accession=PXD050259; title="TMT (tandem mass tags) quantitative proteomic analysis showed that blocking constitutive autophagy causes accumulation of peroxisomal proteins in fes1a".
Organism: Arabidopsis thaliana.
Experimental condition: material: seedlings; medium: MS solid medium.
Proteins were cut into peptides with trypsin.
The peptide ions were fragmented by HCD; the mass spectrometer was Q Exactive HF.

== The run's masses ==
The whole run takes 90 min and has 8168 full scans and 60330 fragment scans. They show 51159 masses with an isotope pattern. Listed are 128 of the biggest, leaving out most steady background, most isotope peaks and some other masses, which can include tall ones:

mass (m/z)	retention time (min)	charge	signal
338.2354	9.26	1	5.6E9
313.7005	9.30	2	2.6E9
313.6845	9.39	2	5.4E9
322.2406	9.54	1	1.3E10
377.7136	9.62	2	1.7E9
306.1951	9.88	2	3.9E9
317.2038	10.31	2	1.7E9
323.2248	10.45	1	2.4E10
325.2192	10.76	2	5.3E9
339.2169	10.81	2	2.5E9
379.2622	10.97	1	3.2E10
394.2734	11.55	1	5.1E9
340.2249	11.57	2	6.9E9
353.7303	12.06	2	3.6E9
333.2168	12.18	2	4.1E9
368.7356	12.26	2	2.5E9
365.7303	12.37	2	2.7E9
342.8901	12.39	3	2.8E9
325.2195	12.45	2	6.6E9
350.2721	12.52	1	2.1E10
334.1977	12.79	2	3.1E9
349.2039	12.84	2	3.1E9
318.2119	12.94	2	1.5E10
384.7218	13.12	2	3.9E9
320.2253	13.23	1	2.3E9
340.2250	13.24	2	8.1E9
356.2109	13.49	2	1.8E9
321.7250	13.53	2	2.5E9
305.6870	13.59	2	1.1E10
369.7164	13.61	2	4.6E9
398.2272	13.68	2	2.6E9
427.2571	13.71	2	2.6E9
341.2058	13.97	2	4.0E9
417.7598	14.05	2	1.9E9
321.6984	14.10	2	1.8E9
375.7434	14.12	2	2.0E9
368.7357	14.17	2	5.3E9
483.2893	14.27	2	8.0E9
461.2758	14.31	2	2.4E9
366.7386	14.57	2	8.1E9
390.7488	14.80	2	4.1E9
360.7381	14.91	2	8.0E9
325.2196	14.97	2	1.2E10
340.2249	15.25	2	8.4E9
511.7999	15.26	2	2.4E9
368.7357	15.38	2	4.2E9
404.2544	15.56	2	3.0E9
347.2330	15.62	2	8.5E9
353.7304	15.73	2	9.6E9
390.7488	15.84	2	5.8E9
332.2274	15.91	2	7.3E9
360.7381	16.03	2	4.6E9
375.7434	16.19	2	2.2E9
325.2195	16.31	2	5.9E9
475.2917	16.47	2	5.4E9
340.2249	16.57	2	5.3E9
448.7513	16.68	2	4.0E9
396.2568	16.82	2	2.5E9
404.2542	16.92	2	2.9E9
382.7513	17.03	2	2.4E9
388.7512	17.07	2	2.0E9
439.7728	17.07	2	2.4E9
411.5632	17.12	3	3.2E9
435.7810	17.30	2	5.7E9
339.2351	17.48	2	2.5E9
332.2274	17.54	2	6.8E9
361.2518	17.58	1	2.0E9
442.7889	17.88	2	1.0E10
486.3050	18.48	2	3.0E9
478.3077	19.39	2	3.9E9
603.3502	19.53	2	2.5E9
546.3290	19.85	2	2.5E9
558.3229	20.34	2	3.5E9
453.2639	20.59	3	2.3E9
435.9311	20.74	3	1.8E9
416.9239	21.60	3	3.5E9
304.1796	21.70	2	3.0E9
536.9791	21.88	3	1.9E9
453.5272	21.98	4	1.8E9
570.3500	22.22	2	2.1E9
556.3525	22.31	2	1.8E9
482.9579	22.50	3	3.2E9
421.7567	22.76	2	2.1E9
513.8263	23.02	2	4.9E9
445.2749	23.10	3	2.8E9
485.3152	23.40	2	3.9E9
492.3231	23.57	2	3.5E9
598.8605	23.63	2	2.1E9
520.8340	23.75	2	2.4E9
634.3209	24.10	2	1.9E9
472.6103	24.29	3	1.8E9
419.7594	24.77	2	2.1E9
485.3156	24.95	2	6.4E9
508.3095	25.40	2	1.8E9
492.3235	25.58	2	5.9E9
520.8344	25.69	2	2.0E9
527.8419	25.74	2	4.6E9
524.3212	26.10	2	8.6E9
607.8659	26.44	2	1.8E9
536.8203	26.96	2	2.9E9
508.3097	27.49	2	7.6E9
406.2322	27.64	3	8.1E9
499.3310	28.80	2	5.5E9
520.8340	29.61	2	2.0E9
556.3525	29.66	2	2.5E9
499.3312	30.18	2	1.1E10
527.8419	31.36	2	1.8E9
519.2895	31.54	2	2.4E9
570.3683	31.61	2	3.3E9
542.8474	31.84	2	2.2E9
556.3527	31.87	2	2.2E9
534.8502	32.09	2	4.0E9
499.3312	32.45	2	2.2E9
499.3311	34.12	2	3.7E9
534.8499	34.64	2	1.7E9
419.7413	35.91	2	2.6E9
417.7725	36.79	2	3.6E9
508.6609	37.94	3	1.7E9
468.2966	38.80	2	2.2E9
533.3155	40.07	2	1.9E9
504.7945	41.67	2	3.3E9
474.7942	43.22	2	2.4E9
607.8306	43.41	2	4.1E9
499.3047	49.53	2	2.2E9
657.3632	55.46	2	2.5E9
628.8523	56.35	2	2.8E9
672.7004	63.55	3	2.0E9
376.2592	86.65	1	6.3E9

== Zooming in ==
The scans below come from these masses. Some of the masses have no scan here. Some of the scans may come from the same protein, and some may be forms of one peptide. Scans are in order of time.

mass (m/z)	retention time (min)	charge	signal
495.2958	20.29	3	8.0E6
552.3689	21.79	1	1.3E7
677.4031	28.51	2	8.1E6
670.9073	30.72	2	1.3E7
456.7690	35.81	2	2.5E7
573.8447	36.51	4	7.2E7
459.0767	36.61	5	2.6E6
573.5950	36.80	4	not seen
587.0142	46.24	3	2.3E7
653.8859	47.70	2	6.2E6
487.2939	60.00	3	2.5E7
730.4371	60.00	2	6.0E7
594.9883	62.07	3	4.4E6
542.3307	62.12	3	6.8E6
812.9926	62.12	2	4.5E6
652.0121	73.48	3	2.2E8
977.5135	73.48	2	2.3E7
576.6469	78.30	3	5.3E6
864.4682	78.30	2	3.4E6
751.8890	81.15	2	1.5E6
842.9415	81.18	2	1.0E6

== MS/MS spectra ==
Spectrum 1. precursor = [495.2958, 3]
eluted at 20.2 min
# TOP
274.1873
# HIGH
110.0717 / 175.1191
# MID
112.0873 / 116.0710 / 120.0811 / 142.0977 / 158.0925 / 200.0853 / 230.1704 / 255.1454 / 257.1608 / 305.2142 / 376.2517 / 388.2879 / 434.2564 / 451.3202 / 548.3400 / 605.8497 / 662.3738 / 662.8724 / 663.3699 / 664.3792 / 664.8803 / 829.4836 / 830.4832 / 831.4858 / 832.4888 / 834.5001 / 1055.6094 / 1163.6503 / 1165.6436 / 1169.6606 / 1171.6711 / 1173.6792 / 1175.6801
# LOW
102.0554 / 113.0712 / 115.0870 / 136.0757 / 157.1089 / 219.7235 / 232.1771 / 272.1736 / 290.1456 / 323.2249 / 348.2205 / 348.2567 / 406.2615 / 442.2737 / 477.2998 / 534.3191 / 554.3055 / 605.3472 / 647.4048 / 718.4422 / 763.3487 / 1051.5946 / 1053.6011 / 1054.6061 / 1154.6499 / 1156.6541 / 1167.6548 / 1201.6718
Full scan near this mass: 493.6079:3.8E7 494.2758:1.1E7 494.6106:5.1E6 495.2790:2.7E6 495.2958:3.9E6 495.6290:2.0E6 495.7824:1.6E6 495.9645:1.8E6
Shortlist:
1. [+304.2071]-ATGEK[+304.2071]DVR (0.95)
Source protein: Cinnamyl alcohol dehydrogenase 7 (CAD7, Q02971)
Identified fragments:
274.1873  y2
175.1191  y1
605.8497  b6²⁺
305.2142  intact tag
376.2517  b1
158.0925  y1-NH3
663.3699  b4
257.1608  y2-NH3
112.0873  immonium R-NH3
548.3400  b5²⁺
477.2998  b2
534.3191  b3
647.4048  internal K[+304.2071]DV
348.2567  a1
102.0554  immonium E
157.1089  y1-H2O

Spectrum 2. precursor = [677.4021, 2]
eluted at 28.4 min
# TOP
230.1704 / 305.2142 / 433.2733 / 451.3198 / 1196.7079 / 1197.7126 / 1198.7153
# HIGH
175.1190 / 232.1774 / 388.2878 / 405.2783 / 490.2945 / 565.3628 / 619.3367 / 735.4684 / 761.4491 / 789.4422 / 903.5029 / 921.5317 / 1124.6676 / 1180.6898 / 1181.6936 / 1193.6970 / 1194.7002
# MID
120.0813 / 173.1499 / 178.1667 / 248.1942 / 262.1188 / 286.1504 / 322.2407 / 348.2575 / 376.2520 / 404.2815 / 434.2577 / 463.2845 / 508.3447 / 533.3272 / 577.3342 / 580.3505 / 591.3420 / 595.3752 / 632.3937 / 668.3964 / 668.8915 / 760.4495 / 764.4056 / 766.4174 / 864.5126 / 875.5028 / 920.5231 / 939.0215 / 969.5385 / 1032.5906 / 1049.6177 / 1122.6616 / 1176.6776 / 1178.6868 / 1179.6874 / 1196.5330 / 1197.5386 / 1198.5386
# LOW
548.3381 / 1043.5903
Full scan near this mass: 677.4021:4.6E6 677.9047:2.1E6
Shortlist:
1. [+304.2071]-QGEGLNK[+304.2071] (0.95)
Source protein: hypothetical protein (AT9943_LOCUS19623, A0A7G2FBV7)
Identified fragments:
305.2142  intact tag
433.2733  b1
451.3198  y1
921.5317  y6
565.3628  y2
619.3367  b3
735.4684  y4
789.4422  b5
405.2783  a1
761.4491  a5
490.2945  b2
591.3420  a3
668.8915  precursor-NH3²⁺
864.5126  y5
668.3964  precursor-H2O²⁺
548.3381  y2-NH3

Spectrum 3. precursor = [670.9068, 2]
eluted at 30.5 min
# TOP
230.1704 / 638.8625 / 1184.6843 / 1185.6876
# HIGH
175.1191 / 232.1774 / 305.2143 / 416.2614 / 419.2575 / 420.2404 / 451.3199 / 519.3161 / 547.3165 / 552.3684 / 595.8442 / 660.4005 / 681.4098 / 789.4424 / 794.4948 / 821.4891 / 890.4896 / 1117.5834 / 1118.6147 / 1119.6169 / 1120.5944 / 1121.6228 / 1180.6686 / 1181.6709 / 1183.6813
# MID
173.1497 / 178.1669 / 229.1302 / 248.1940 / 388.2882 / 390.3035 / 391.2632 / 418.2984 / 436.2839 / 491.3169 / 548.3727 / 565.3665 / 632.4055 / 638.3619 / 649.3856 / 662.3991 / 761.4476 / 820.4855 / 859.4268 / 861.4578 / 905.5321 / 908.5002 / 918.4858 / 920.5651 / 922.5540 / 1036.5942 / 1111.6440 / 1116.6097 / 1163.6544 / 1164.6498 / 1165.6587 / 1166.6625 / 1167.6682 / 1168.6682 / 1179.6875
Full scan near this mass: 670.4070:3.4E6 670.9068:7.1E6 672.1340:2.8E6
Shortlist:
1. [+304.2071]-NAGLETK[+304.2071] (0.30)
2. [+304.2071]-NALGETK[+304.2071] (0.05)
Identified fragments for the leading candidate:
547.3165  b3
552.3684  y2
451.3199  y1
789.4424  b5
305.2143  intact tag
660.4005  b4
419.2575  b1
681.4098  y3
519.3161  a3
794.4948  y4
890.4896  b6
632.4055  a4
922.5540  y6
391.2632  a1
761.4476  a5
905.5321  y6-NH3

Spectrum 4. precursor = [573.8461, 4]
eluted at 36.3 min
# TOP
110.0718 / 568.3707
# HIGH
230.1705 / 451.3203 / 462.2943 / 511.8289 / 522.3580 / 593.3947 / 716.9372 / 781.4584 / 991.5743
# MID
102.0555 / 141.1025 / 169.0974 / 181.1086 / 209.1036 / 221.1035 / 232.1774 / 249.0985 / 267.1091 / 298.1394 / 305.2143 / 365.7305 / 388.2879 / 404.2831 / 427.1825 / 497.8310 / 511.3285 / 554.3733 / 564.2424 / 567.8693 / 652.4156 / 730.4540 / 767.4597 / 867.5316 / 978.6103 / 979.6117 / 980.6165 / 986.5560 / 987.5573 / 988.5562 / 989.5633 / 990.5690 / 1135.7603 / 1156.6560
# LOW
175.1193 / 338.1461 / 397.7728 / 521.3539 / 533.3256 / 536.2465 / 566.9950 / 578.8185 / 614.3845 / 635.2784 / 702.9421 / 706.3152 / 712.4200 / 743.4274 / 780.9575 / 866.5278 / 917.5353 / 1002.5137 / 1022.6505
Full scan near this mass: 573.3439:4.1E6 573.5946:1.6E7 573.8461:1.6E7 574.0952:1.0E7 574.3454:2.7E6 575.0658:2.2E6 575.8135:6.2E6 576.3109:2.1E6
Shortlist:
1. [+304.2071]-GK[+304.2071]EVIPAEEHAAK[+304.2071] via the M+1 peak (0.99)
Source protein: Carboxyvinyl-carboxyphosphonate phosphorylmutase, chloroplastic (AN1_LOCUS2281, A0A5S9VFC2)
Identified fragments:
110.0718  immonium H
568.3707  b5²⁺
522.3580  y2
593.3947  y3
511.8289  b4²⁺
451.3203  y1
462.2943  b3²⁺
781.4584  b9²⁺
716.9372  b8²⁺
305.2143  intact tag
298.1394  internal PAE
652.4156  b7²⁺
365.7305  y4²⁺
169.0974  internal PA
427.1825  internal PAEE
209.1036  internal HA
730.4540  y4
267.1091  internal EH
102.0555  immonium E
249.0985  internal EH-H2O
141.1025  internal PA-CO
564.2424  internal PAEEH
181.1086  internal HA-CO
635.2784  internal PAEEHA
578.8185  y8²⁺
1022.6505  b4
566.9950  b10³⁺
338.1461  internal EHA
397.7728  b2²⁺

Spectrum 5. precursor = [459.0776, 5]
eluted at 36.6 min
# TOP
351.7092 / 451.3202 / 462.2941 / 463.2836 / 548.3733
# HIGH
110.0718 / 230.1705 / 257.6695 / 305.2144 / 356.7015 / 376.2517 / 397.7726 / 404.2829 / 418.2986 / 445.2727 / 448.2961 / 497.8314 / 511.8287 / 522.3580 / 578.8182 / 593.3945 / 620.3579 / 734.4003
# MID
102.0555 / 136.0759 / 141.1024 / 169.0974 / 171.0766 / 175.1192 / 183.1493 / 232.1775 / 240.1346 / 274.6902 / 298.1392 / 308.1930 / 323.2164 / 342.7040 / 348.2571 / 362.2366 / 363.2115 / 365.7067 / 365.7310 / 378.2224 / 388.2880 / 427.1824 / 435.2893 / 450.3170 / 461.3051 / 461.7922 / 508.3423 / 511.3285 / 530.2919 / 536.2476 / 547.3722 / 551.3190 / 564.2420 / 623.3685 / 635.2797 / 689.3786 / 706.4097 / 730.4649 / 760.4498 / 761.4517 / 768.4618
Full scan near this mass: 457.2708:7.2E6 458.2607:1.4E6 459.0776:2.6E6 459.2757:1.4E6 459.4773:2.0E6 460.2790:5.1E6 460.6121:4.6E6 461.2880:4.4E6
Shortlist:
1. [+304.2071]-GK[+304.2071]EVIPAEEHAAK[+304.2071] (0.99)
Source protein: Carboxyvinyl-carboxyphosphonate phosphorylmutase, chloroplastic (AN1_LOCUS2281, A0A5S9VFC2)
Identified fragments:
462.2941  b3²⁺
451.3202  y1
511.8287  b4²⁺
522.3580  y2
305.2144  intact tag
110.0718  immonium H
593.3945  y3
397.7726  b2²⁺
578.8182  y8²⁺
362.2366  b1
298.1392  internal PAE
365.7310  y4²⁺
102.0555  immonium E
427.1824  internal PAEE
564.2420  internal PAEEH
530.2919  y7²⁺
635.2797  internal PAEEHA

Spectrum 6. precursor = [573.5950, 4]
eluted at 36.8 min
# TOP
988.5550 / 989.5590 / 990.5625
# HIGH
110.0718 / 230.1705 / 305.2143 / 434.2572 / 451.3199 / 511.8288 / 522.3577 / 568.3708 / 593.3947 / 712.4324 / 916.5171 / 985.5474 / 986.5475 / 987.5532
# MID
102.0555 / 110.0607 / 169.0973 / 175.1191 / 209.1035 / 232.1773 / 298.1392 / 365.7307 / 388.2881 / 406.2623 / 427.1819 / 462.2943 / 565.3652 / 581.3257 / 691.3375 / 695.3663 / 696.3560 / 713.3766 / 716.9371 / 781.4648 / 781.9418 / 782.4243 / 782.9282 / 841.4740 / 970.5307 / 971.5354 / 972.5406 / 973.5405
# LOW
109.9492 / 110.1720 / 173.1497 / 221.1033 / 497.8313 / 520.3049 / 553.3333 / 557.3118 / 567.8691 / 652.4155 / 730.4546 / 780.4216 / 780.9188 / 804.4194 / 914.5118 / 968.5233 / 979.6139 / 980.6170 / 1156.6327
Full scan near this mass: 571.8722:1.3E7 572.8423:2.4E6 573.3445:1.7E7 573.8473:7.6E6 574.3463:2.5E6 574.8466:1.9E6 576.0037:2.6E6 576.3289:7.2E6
Same neutral mass as scan 5, in a different charge state and at about the same time. Shared peaks include scan 5's b3²⁺, b4²⁺, y1, y2, y3 and y4²⁺.
Shortlist:
1. [+304.2071]-GK[+304.2071]EVIPAEEHAAK[+304.2071] (0.99)
Source protein: Carboxyvinyl-carboxyphosphonate phosphorylmutase, chloroplastic (AN1_LOCUS2281, A0A5S9VFC2)
Identified fragments:
110.0718  immonium H
451.3199  y1
568.3708  b5²⁺
305.2143  intact tag
522.3577  y2
593.3947  y3
511.8288  b4²⁺
462.2943  b3²⁺
781.4648  b9²⁺
716.9371  b8²⁺
102.0555  immonium E
970.5307  y6-H2O
365.7307  y4²⁺
298.1392  internal PAE
427.1819  internal PAEE
652.4155  b7²⁺
730.4546  y4
1156.6327  y8

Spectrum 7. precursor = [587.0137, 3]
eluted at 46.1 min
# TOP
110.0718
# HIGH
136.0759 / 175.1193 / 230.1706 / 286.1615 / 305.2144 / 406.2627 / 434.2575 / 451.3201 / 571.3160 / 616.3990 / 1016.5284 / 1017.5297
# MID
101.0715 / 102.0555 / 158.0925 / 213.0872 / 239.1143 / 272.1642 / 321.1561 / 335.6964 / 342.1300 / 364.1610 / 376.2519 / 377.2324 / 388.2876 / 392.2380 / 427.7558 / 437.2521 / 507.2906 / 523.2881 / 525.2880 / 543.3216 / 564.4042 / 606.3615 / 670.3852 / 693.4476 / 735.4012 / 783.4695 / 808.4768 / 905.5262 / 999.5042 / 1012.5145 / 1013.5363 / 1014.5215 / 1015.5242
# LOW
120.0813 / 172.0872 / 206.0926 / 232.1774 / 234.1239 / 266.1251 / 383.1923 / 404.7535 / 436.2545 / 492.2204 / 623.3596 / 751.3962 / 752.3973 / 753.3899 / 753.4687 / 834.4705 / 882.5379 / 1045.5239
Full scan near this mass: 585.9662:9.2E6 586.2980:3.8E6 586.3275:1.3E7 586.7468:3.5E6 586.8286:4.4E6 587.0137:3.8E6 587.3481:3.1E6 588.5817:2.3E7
Shortlist:
1. [+304.2071]-TPLHTPDELK[+304.2071] (0.99)
Source protein: Carboxyvinyl-carboxyphosphonate phosphorylmutase, chloroplastic (AN1_LOCUS2281, A0A5S9VFC2)
Identified fragments:
110.0718  immonium H
616.3990  b3
451.3201  y1
406.2627  b1
305.2144  intact tag
905.5262  y5
102.0555  immonium E
564.4042  y2
377.2324  b4²⁺
693.4476  y3
342.1300  internal PDE
808.4768  y4
427.7558  b5²⁺

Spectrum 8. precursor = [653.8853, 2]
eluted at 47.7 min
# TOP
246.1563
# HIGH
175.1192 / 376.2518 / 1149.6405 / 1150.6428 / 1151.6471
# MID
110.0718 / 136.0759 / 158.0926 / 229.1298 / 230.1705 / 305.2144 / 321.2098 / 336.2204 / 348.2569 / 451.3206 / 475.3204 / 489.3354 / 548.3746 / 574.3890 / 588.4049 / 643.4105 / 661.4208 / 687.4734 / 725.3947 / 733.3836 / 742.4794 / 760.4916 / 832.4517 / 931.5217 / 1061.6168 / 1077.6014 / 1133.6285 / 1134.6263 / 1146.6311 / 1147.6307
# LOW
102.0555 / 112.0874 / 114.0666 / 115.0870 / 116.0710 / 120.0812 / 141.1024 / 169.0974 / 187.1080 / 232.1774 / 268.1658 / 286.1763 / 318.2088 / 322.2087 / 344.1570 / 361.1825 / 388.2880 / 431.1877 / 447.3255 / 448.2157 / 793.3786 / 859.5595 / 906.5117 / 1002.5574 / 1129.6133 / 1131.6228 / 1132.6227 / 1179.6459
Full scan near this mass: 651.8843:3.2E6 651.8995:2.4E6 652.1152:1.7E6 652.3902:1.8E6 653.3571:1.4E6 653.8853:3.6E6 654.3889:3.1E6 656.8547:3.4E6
Shortlist:
1. [+304.2071]-AVVSVVSDAR (0.99)
Source protein: MAK10 homologue (C24_LOCUS7557, A0A5S9WXP3)
Identified fragments:
246.1563  y2
175.1192  y1
376.2518  b1
475.3204  b2
305.2144  intact tag
661.4208  b4
574.3890  b3
158.0926  y1-NH3
348.2569  a1
229.1298  y2-NH3
760.4916  b5
643.4105  b4-H2O
832.4517  y8
931.5217  y9
1061.6168  b8
733.3836  y7
742.4794  b5-H2O
859.5595  b6
112.0874  immonium R-NH3
187.1080  internal VS
431.1877  y4-NH3
169.0974  internal VS-H2O
268.1658  internal VVS-H2O
447.3255  a2
286.1763  internal VVS
344.1570  y3-NH3
448.2157  y4
361.1825  y3

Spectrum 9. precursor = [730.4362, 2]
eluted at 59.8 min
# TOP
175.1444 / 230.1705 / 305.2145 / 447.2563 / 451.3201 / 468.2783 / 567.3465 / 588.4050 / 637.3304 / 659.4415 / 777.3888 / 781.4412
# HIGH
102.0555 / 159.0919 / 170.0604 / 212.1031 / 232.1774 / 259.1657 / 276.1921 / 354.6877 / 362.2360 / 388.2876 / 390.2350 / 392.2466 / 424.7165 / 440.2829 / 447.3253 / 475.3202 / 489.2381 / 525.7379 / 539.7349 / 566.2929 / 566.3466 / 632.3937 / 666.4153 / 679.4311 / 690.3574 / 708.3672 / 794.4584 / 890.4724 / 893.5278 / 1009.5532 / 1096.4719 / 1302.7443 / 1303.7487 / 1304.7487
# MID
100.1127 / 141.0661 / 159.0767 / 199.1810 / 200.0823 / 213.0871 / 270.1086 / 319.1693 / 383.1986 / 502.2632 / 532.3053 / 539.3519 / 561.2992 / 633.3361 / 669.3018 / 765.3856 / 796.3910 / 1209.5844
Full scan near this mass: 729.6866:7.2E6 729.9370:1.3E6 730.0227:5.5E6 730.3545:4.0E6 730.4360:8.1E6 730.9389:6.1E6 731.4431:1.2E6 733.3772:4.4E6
Shortlist:
1. [+304.2071]-YVVDIDK[+304.2071] (0.80)
2. [+304.2071]-YVVDLDK[+304.2071] (0.20)
Source protein: hypothetical protein (AT9943_LOCUS19623, A0A7G2FBV7) (or a close relative)
Identified fragments for the leading candidate:
468.2783  b1
451.3201  y1
781.4412  b4
567.3465  b2
305.2145  intact tag
440.2829  a1
679.4311  y3
566.3466  y2
666.4153  b3
794.4584  y4
893.5278  y5
1009.5532  b6
539.3519  a2

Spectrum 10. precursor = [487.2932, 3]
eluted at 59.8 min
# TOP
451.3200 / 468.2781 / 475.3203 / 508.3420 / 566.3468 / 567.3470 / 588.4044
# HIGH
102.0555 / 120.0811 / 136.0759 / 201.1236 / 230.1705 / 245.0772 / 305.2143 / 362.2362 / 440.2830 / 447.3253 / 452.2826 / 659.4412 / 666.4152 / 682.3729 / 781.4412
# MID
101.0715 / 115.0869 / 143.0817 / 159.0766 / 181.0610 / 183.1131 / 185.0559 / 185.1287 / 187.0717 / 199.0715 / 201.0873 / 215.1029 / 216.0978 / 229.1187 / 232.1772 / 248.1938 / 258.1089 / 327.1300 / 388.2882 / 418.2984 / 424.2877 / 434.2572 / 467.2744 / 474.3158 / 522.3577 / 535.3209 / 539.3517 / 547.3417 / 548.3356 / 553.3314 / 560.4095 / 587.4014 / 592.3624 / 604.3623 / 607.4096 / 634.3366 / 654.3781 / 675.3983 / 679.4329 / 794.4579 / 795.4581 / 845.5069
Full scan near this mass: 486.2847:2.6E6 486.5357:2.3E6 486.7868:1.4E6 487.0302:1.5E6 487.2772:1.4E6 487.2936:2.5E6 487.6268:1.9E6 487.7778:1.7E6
Shortlist:
1. [+304.2071]-YVVDIDK[+304.2071] (0.80)
2. [+304.2071]-YVVDLDK[+304.2071] (0.20)
Source protein: hypothetical protein (AT9943_LOCUS19623, A0A7G2FBV7) (or a close relative)
Identified fragments for the leading candidate:
567.3470  b2
468.2781  b1
566.3468  y2
451.3200  y1
781.4412  b4
305.2143  intact tag
440.2830  a1
136.0759  immonium Y
666.4152  b3
539.3517  a2
794.4579  y4
679.4329  y3
548.3356  y2-H2O

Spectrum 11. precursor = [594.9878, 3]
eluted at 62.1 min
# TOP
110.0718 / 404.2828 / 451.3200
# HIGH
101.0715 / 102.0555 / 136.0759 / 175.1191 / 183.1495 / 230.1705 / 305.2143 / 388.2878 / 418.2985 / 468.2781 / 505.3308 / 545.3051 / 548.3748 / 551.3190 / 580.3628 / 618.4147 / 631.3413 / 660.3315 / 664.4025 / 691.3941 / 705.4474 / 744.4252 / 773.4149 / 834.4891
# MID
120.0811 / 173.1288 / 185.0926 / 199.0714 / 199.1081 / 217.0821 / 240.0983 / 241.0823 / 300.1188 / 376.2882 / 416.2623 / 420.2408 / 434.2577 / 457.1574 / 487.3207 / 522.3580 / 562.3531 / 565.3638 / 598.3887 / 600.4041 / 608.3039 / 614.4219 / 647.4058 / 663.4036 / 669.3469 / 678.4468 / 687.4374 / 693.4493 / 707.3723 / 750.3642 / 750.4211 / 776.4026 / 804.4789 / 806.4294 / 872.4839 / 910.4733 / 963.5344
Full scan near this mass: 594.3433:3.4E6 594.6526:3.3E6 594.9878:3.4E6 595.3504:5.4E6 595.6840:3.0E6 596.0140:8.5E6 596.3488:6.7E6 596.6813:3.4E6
Shortlist:
1. [+304.2071]-YYLQHLDELQR via the M+1 peak (0.99)
Source protein: hypothetical protein (AT9943_LOCUS19623, A0A7G2FBV7)
Identified fragments:
110.0718  immonium H
136.0759  immonium Y
631.3413  b2
305.2143  intact tag
468.2781  b1
102.0555  immonium E
773.4149  y6
175.1191  y1
660.3315  y5
101.0715  immonium Q
545.3051  y4
744.4252  b3
872.4839  b4
910.4733  y7
416.2623  y3

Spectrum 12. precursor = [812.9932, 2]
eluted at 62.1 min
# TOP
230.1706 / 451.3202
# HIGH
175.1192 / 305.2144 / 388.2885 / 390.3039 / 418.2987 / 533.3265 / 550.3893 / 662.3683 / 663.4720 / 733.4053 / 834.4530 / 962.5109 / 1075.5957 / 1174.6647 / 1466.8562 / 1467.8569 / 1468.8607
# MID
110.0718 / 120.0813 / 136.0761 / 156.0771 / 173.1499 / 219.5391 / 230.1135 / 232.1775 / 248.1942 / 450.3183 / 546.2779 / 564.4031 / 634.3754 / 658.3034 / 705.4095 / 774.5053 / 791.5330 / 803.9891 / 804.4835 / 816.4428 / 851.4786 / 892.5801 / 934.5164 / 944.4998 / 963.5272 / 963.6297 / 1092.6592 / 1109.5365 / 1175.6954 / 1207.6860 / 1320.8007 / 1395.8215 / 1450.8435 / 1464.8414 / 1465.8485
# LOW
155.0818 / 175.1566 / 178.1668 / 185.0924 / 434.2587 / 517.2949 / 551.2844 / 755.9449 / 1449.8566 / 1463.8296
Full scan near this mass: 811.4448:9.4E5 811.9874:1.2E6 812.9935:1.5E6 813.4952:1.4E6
Shortlist:
1. [+304.2071]-IDEATQLVK[+304.2071] (0.99)
Source protein: Pentatricopeptide repeat-containing protein At3g13150 (At3g13150, Q9LK58)
Identified fragments:
451.3202  y1
305.2144  intact tag
533.3265  b2
418.2987  b1
962.5109  b6
550.3893  y2
1075.5957  b7
662.3683  b3
733.4053  b4
390.3039  a1
663.4720  y3
834.4530  b5
1174.6647  b8
892.5801  y5
944.4998  b6-H2O
791.5330  y4
1207.6860  y8
816.4428  b5-H2O
934.5164  a6
1092.6592  y7
634.3754  a3
804.4835  precursor-NH3²⁺
774.5053  y4-NH3
705.4095  a4
803.9891  precursor-H2O²⁺
230.1135  internal TQ

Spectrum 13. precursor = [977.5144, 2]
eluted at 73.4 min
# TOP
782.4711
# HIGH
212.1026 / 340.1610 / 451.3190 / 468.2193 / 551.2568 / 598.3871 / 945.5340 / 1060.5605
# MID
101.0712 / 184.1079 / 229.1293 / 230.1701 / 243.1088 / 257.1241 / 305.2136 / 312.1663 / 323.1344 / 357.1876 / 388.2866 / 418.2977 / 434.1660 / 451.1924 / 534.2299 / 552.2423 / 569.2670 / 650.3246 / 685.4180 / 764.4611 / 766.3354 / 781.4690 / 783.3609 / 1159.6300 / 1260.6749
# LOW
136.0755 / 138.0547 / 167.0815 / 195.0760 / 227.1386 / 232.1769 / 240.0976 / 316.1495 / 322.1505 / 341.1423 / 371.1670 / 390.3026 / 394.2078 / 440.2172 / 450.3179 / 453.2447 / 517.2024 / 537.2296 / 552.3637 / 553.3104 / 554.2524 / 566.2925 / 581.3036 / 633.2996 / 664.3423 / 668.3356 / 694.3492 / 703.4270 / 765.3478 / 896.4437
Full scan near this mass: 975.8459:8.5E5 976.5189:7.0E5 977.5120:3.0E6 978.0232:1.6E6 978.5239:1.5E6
Shortlist:
1. [+42.0106]-ALPNQQTVDYPSFK[+304.2071] (0.99)
Source protein: hypothetical protein (AT9943_LOCUS19623, A0A7G2FBV7) (or a close relative)
Identified fragments:
782.4711  y4
340.1610  internal PNQ
451.3190  y1
212.1026  internal PN
945.5340  y5
468.2193  internal PNQQ
1060.5605  y6
598.3871  y2
229.1293  internal QQ-CO
685.4180  y3
305.2136  intact tag
1159.6300  y7
243.1088  internal NQ
1260.6749  y8
569.2670  internal PNQQT
257.1241  internal QQ
184.1079  internal PN-CO
101.0712  immonium Q
764.4611  y4-H2O
453.2447  internal LPNQ
316.1495  internal TVD
371.1670  internal NQQ
136.0755  immonium Y
227.1386  b2
566.2925  b5
694.3492  b6
668.3356  internal PNQQTV

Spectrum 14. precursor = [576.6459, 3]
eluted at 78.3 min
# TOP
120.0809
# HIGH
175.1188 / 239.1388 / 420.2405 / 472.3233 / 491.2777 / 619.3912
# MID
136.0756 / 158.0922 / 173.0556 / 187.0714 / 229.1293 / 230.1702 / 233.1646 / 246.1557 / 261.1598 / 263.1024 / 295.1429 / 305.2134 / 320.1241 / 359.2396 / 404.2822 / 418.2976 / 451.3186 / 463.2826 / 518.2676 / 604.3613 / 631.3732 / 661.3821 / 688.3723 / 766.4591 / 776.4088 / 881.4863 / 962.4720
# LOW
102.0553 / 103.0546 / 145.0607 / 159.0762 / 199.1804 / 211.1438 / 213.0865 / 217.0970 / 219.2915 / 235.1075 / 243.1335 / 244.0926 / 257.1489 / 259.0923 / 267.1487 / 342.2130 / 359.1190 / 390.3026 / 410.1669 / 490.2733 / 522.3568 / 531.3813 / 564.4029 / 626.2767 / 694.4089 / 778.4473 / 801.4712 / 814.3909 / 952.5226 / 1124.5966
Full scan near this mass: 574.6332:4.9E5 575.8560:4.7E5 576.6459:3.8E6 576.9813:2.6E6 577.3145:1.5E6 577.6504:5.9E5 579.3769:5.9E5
Shortlist:
1. [+304.2071]-DAIGDADFFLIAR (0.99)
Source protein: Carboxyvinyl-carboxyphosphonate phosphorylmutase, chloroplastic (AN1_LOCUS2281, A0A5S9VFC2)
Identified fragments:
120.0809  immonium F
491.2777  b2
420.2405  b1
619.3912  y5
472.3233  y4
175.1188  y1
604.3613  b3
766.4591  y6
962.4720  b7
776.4088  b5
359.2396  y3
233.1646  internal FL-CO
881.4863  y7
463.2826  a2
246.1557  y2
305.2134  intact tag
261.1598  internal FL
173.0556  internal GD
229.1293  y2-NH3
158.0922  y1-NH3
187.0714  internal DA
661.3821  b4
295.1429  internal FF
263.1024  internal DF
235.1075  internal DF-CO
159.0762  internal DA-CO
952.5226  y8
244.0926  internal GDA
359.1190  internal GDAD
267.1487  internal FF-CO
410.1669  internal DFF
342.2130  y3-NH3
145.0607  internal GD-CO

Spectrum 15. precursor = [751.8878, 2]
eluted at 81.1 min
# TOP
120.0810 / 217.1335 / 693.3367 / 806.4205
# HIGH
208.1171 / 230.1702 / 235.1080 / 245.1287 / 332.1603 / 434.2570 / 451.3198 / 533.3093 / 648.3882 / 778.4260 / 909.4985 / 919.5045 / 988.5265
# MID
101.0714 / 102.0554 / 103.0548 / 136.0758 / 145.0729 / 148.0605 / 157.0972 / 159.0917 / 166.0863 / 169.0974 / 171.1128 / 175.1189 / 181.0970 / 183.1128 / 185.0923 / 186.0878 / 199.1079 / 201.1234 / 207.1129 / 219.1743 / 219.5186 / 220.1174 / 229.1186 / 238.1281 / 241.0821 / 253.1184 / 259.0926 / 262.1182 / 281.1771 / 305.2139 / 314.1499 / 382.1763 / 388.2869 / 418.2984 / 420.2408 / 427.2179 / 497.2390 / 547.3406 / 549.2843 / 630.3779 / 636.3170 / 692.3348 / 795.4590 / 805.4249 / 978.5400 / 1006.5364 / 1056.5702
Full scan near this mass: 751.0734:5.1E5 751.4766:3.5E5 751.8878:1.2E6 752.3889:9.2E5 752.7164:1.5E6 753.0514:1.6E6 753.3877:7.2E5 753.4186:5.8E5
Shortlist:
1. [+304.2071]-DESGILSPFSF (0.99)
Source protein: Cinnamyl alcohol dehydrogenase 7 (CAD7, Q02971)
Identified fragments:
120.0810  immonium F
693.3367  b4
806.4205  b5
778.4260  a5
919.5045  b6
332.1603  internal SPF
235.1080  y2-H2O
988.5265  b7-H2O
420.2408  b1
305.2139  intact tag
1006.5364  b7
166.0863  y1
253.1184  y2
497.2390  y4
314.1499  internal SPF-H2O
636.3170  b3
102.0554  immonium E
549.2843  b2
978.5400  a7
382.1763  y3-H2O

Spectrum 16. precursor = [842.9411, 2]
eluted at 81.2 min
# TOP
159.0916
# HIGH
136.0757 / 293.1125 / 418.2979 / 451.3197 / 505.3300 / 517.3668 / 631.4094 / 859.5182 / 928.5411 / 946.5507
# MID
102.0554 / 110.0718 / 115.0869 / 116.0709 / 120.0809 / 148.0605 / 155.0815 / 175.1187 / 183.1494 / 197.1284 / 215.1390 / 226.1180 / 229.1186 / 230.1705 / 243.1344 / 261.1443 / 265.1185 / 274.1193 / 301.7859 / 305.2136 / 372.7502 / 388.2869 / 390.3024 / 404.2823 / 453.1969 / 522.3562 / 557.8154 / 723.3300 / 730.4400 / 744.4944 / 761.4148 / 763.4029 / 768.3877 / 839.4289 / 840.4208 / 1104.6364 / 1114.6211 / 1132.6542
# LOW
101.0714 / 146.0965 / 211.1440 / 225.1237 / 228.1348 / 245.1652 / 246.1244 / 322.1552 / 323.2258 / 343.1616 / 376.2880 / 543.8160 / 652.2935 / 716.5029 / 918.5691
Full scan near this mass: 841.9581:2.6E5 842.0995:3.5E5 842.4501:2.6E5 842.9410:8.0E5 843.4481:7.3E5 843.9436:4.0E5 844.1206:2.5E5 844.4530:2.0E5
Shortlist:
1. [+304.2071]-LVNLDSWYELE (0.99)
Source protein: Carboxyvinyl-carboxyphosphonate phosphorylmutase, chloroplastic (AN1_LOCUS2281, A0A5S9VFC2)
Identified fragments:
159.0916  immonium W
136.0757  immonium Y
946.5507  b6
631.4094  b3
859.5182  b5
928.5411  b6-H2O
418.2979  b1
517.3668  b2
293.1125  internal YE
148.0605  y1
744.4944  b4
261.1443  y2
305.2136  intact tag
102.0554  immonium E
390.3024  a1
1114.6211  b7-H2O
229.1186  internal LD
265.1185  internal YE-CO
274.1193  internal SW
243.1344  y2-H2O
228.1348  internal NL
343.1616  internal NLD
246.1244  internal SW-CO
716.5029  a4

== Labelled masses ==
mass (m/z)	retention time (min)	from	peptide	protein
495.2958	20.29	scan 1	[+304.2071]-ATGEK[+304.2071]DVR	CAD7
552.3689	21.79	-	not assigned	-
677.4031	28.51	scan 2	[+304.2071]-QGEGLNK[+304.2071]	hypothetical protein (A0A7G2FBV7)
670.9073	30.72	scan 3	[+304.2071]-NAGLETK[+304.2071] (only a guess)	-
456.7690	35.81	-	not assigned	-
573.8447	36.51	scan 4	[+304.2071]-GK[+304.2071]EVIPAEEHAAK[+304.2071] via the M+1 peak	Carboxyvinyl-carboxyphosphonate phosphorylmutase, chloroplastic (A0A5S9VFC2)
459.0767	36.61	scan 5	[+304.2071]-GK[+304.2071]EVIPAEEHAAK[+304.2071]	Carboxyvinyl-carboxyphosphonate phosphorylmutase, chloroplastic (A0A5S9VFC2)
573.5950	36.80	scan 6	[+304.2071]-GK[+304.2071]EVIPAEEHAAK[+304.2071]	Carboxyvinyl-carboxyphosphonate phosphorylmutase, chloroplastic (A0A5S9VFC2)
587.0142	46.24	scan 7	[+304.2071]-TPLHTPDELK[+304.2071]	Carboxyvinyl-carboxyphosphonate phosphorylmutase, chloroplastic (A0A5S9VFC2)
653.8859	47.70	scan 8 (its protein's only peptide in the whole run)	[+304.2071]-AVVSVVSDAR	MAK10 homologue (A0A5S9WXP3) (rests on one peptide)
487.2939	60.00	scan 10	[+304.2071]-YVVDIDK[+304.2071] (I or L uncertain)	hypothetical protein (A0A7G2FBV7) (or a close relative)
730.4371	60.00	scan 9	[+304.2071]-YVVDIDK[+304.2071] (I or L uncertain)	hypothetical protein (A0A7G2FBV7) (or a close relative)
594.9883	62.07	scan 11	[+304.2071]-YYLQHLDELQR via the M+1 peak	hypothetical protein (A0A7G2FBV7)
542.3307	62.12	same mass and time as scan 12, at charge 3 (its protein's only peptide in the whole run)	[+304.2071]-IDEATQLVK[+304.2071]	At3g13150 (rests on one peptide)
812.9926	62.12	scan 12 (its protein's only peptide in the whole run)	[+304.2071]-IDEATQLVK[+304.2071]	At3g13150 (rests on one peptide)
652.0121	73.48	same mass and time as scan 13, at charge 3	[+42.0106]-ALPNQQTVDYPSFK[+304.2071]	hypothetical protein (A0A7G2FBV7) (or a close relative)
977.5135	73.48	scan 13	[+42.0106]-ALPNQQTVDYPSFK[+304.2071]	hypothetical protein (A0A7G2FBV7) (or a close relative)
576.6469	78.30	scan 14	[+304.2071]-DAIGDADFFLIAR	Carboxyvinyl-carboxyphosphonate phosphorylmutase, chloroplastic (A0A5S9VFC2)
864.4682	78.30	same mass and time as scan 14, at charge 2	[+304.2071]-DAIGDADFFLIAR	Carboxyvinyl-carboxyphosphonate phosphorylmutase, chloroplastic (A0A5S9VFC2)
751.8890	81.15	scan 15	[+304.2071]-DESGILSPFSF	CAD7
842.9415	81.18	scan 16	[+304.2071]-LVNLDSWYELE	Carboxyvinyl-carboxyphosphonate phosphorylmutase, chloroplastic (A0A5S9VFC2)

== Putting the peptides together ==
- Scans 1 and 15: 2 peptides of Cinnamyl alcohol dehydrogenase 7 (CAD7, Q02971). These scans cover residues 16-26 and 30-37 of its 357 residues.
- Scans 2, 9, 10, 11 and 13: 4 peptides of hypothetical protein (AT9943_LOCUS19623, A0A7G2FBV7). These scans cover residues 28-45, 107-113 and 401-414 of its 620 residues. 2 of the peptides could also come from a close relative.
- Scans 4, 5, 6, 7, 14 and 16: 4 peptides of Carboxyvinyl-carboxyphosphonate phosphorylmutase, chloroplastic (AN1_LOCUS2281, A0A5S9VFC2). These scans cover residues 168-180, 186-198, 260-269 and 319-329 of its 343 residues.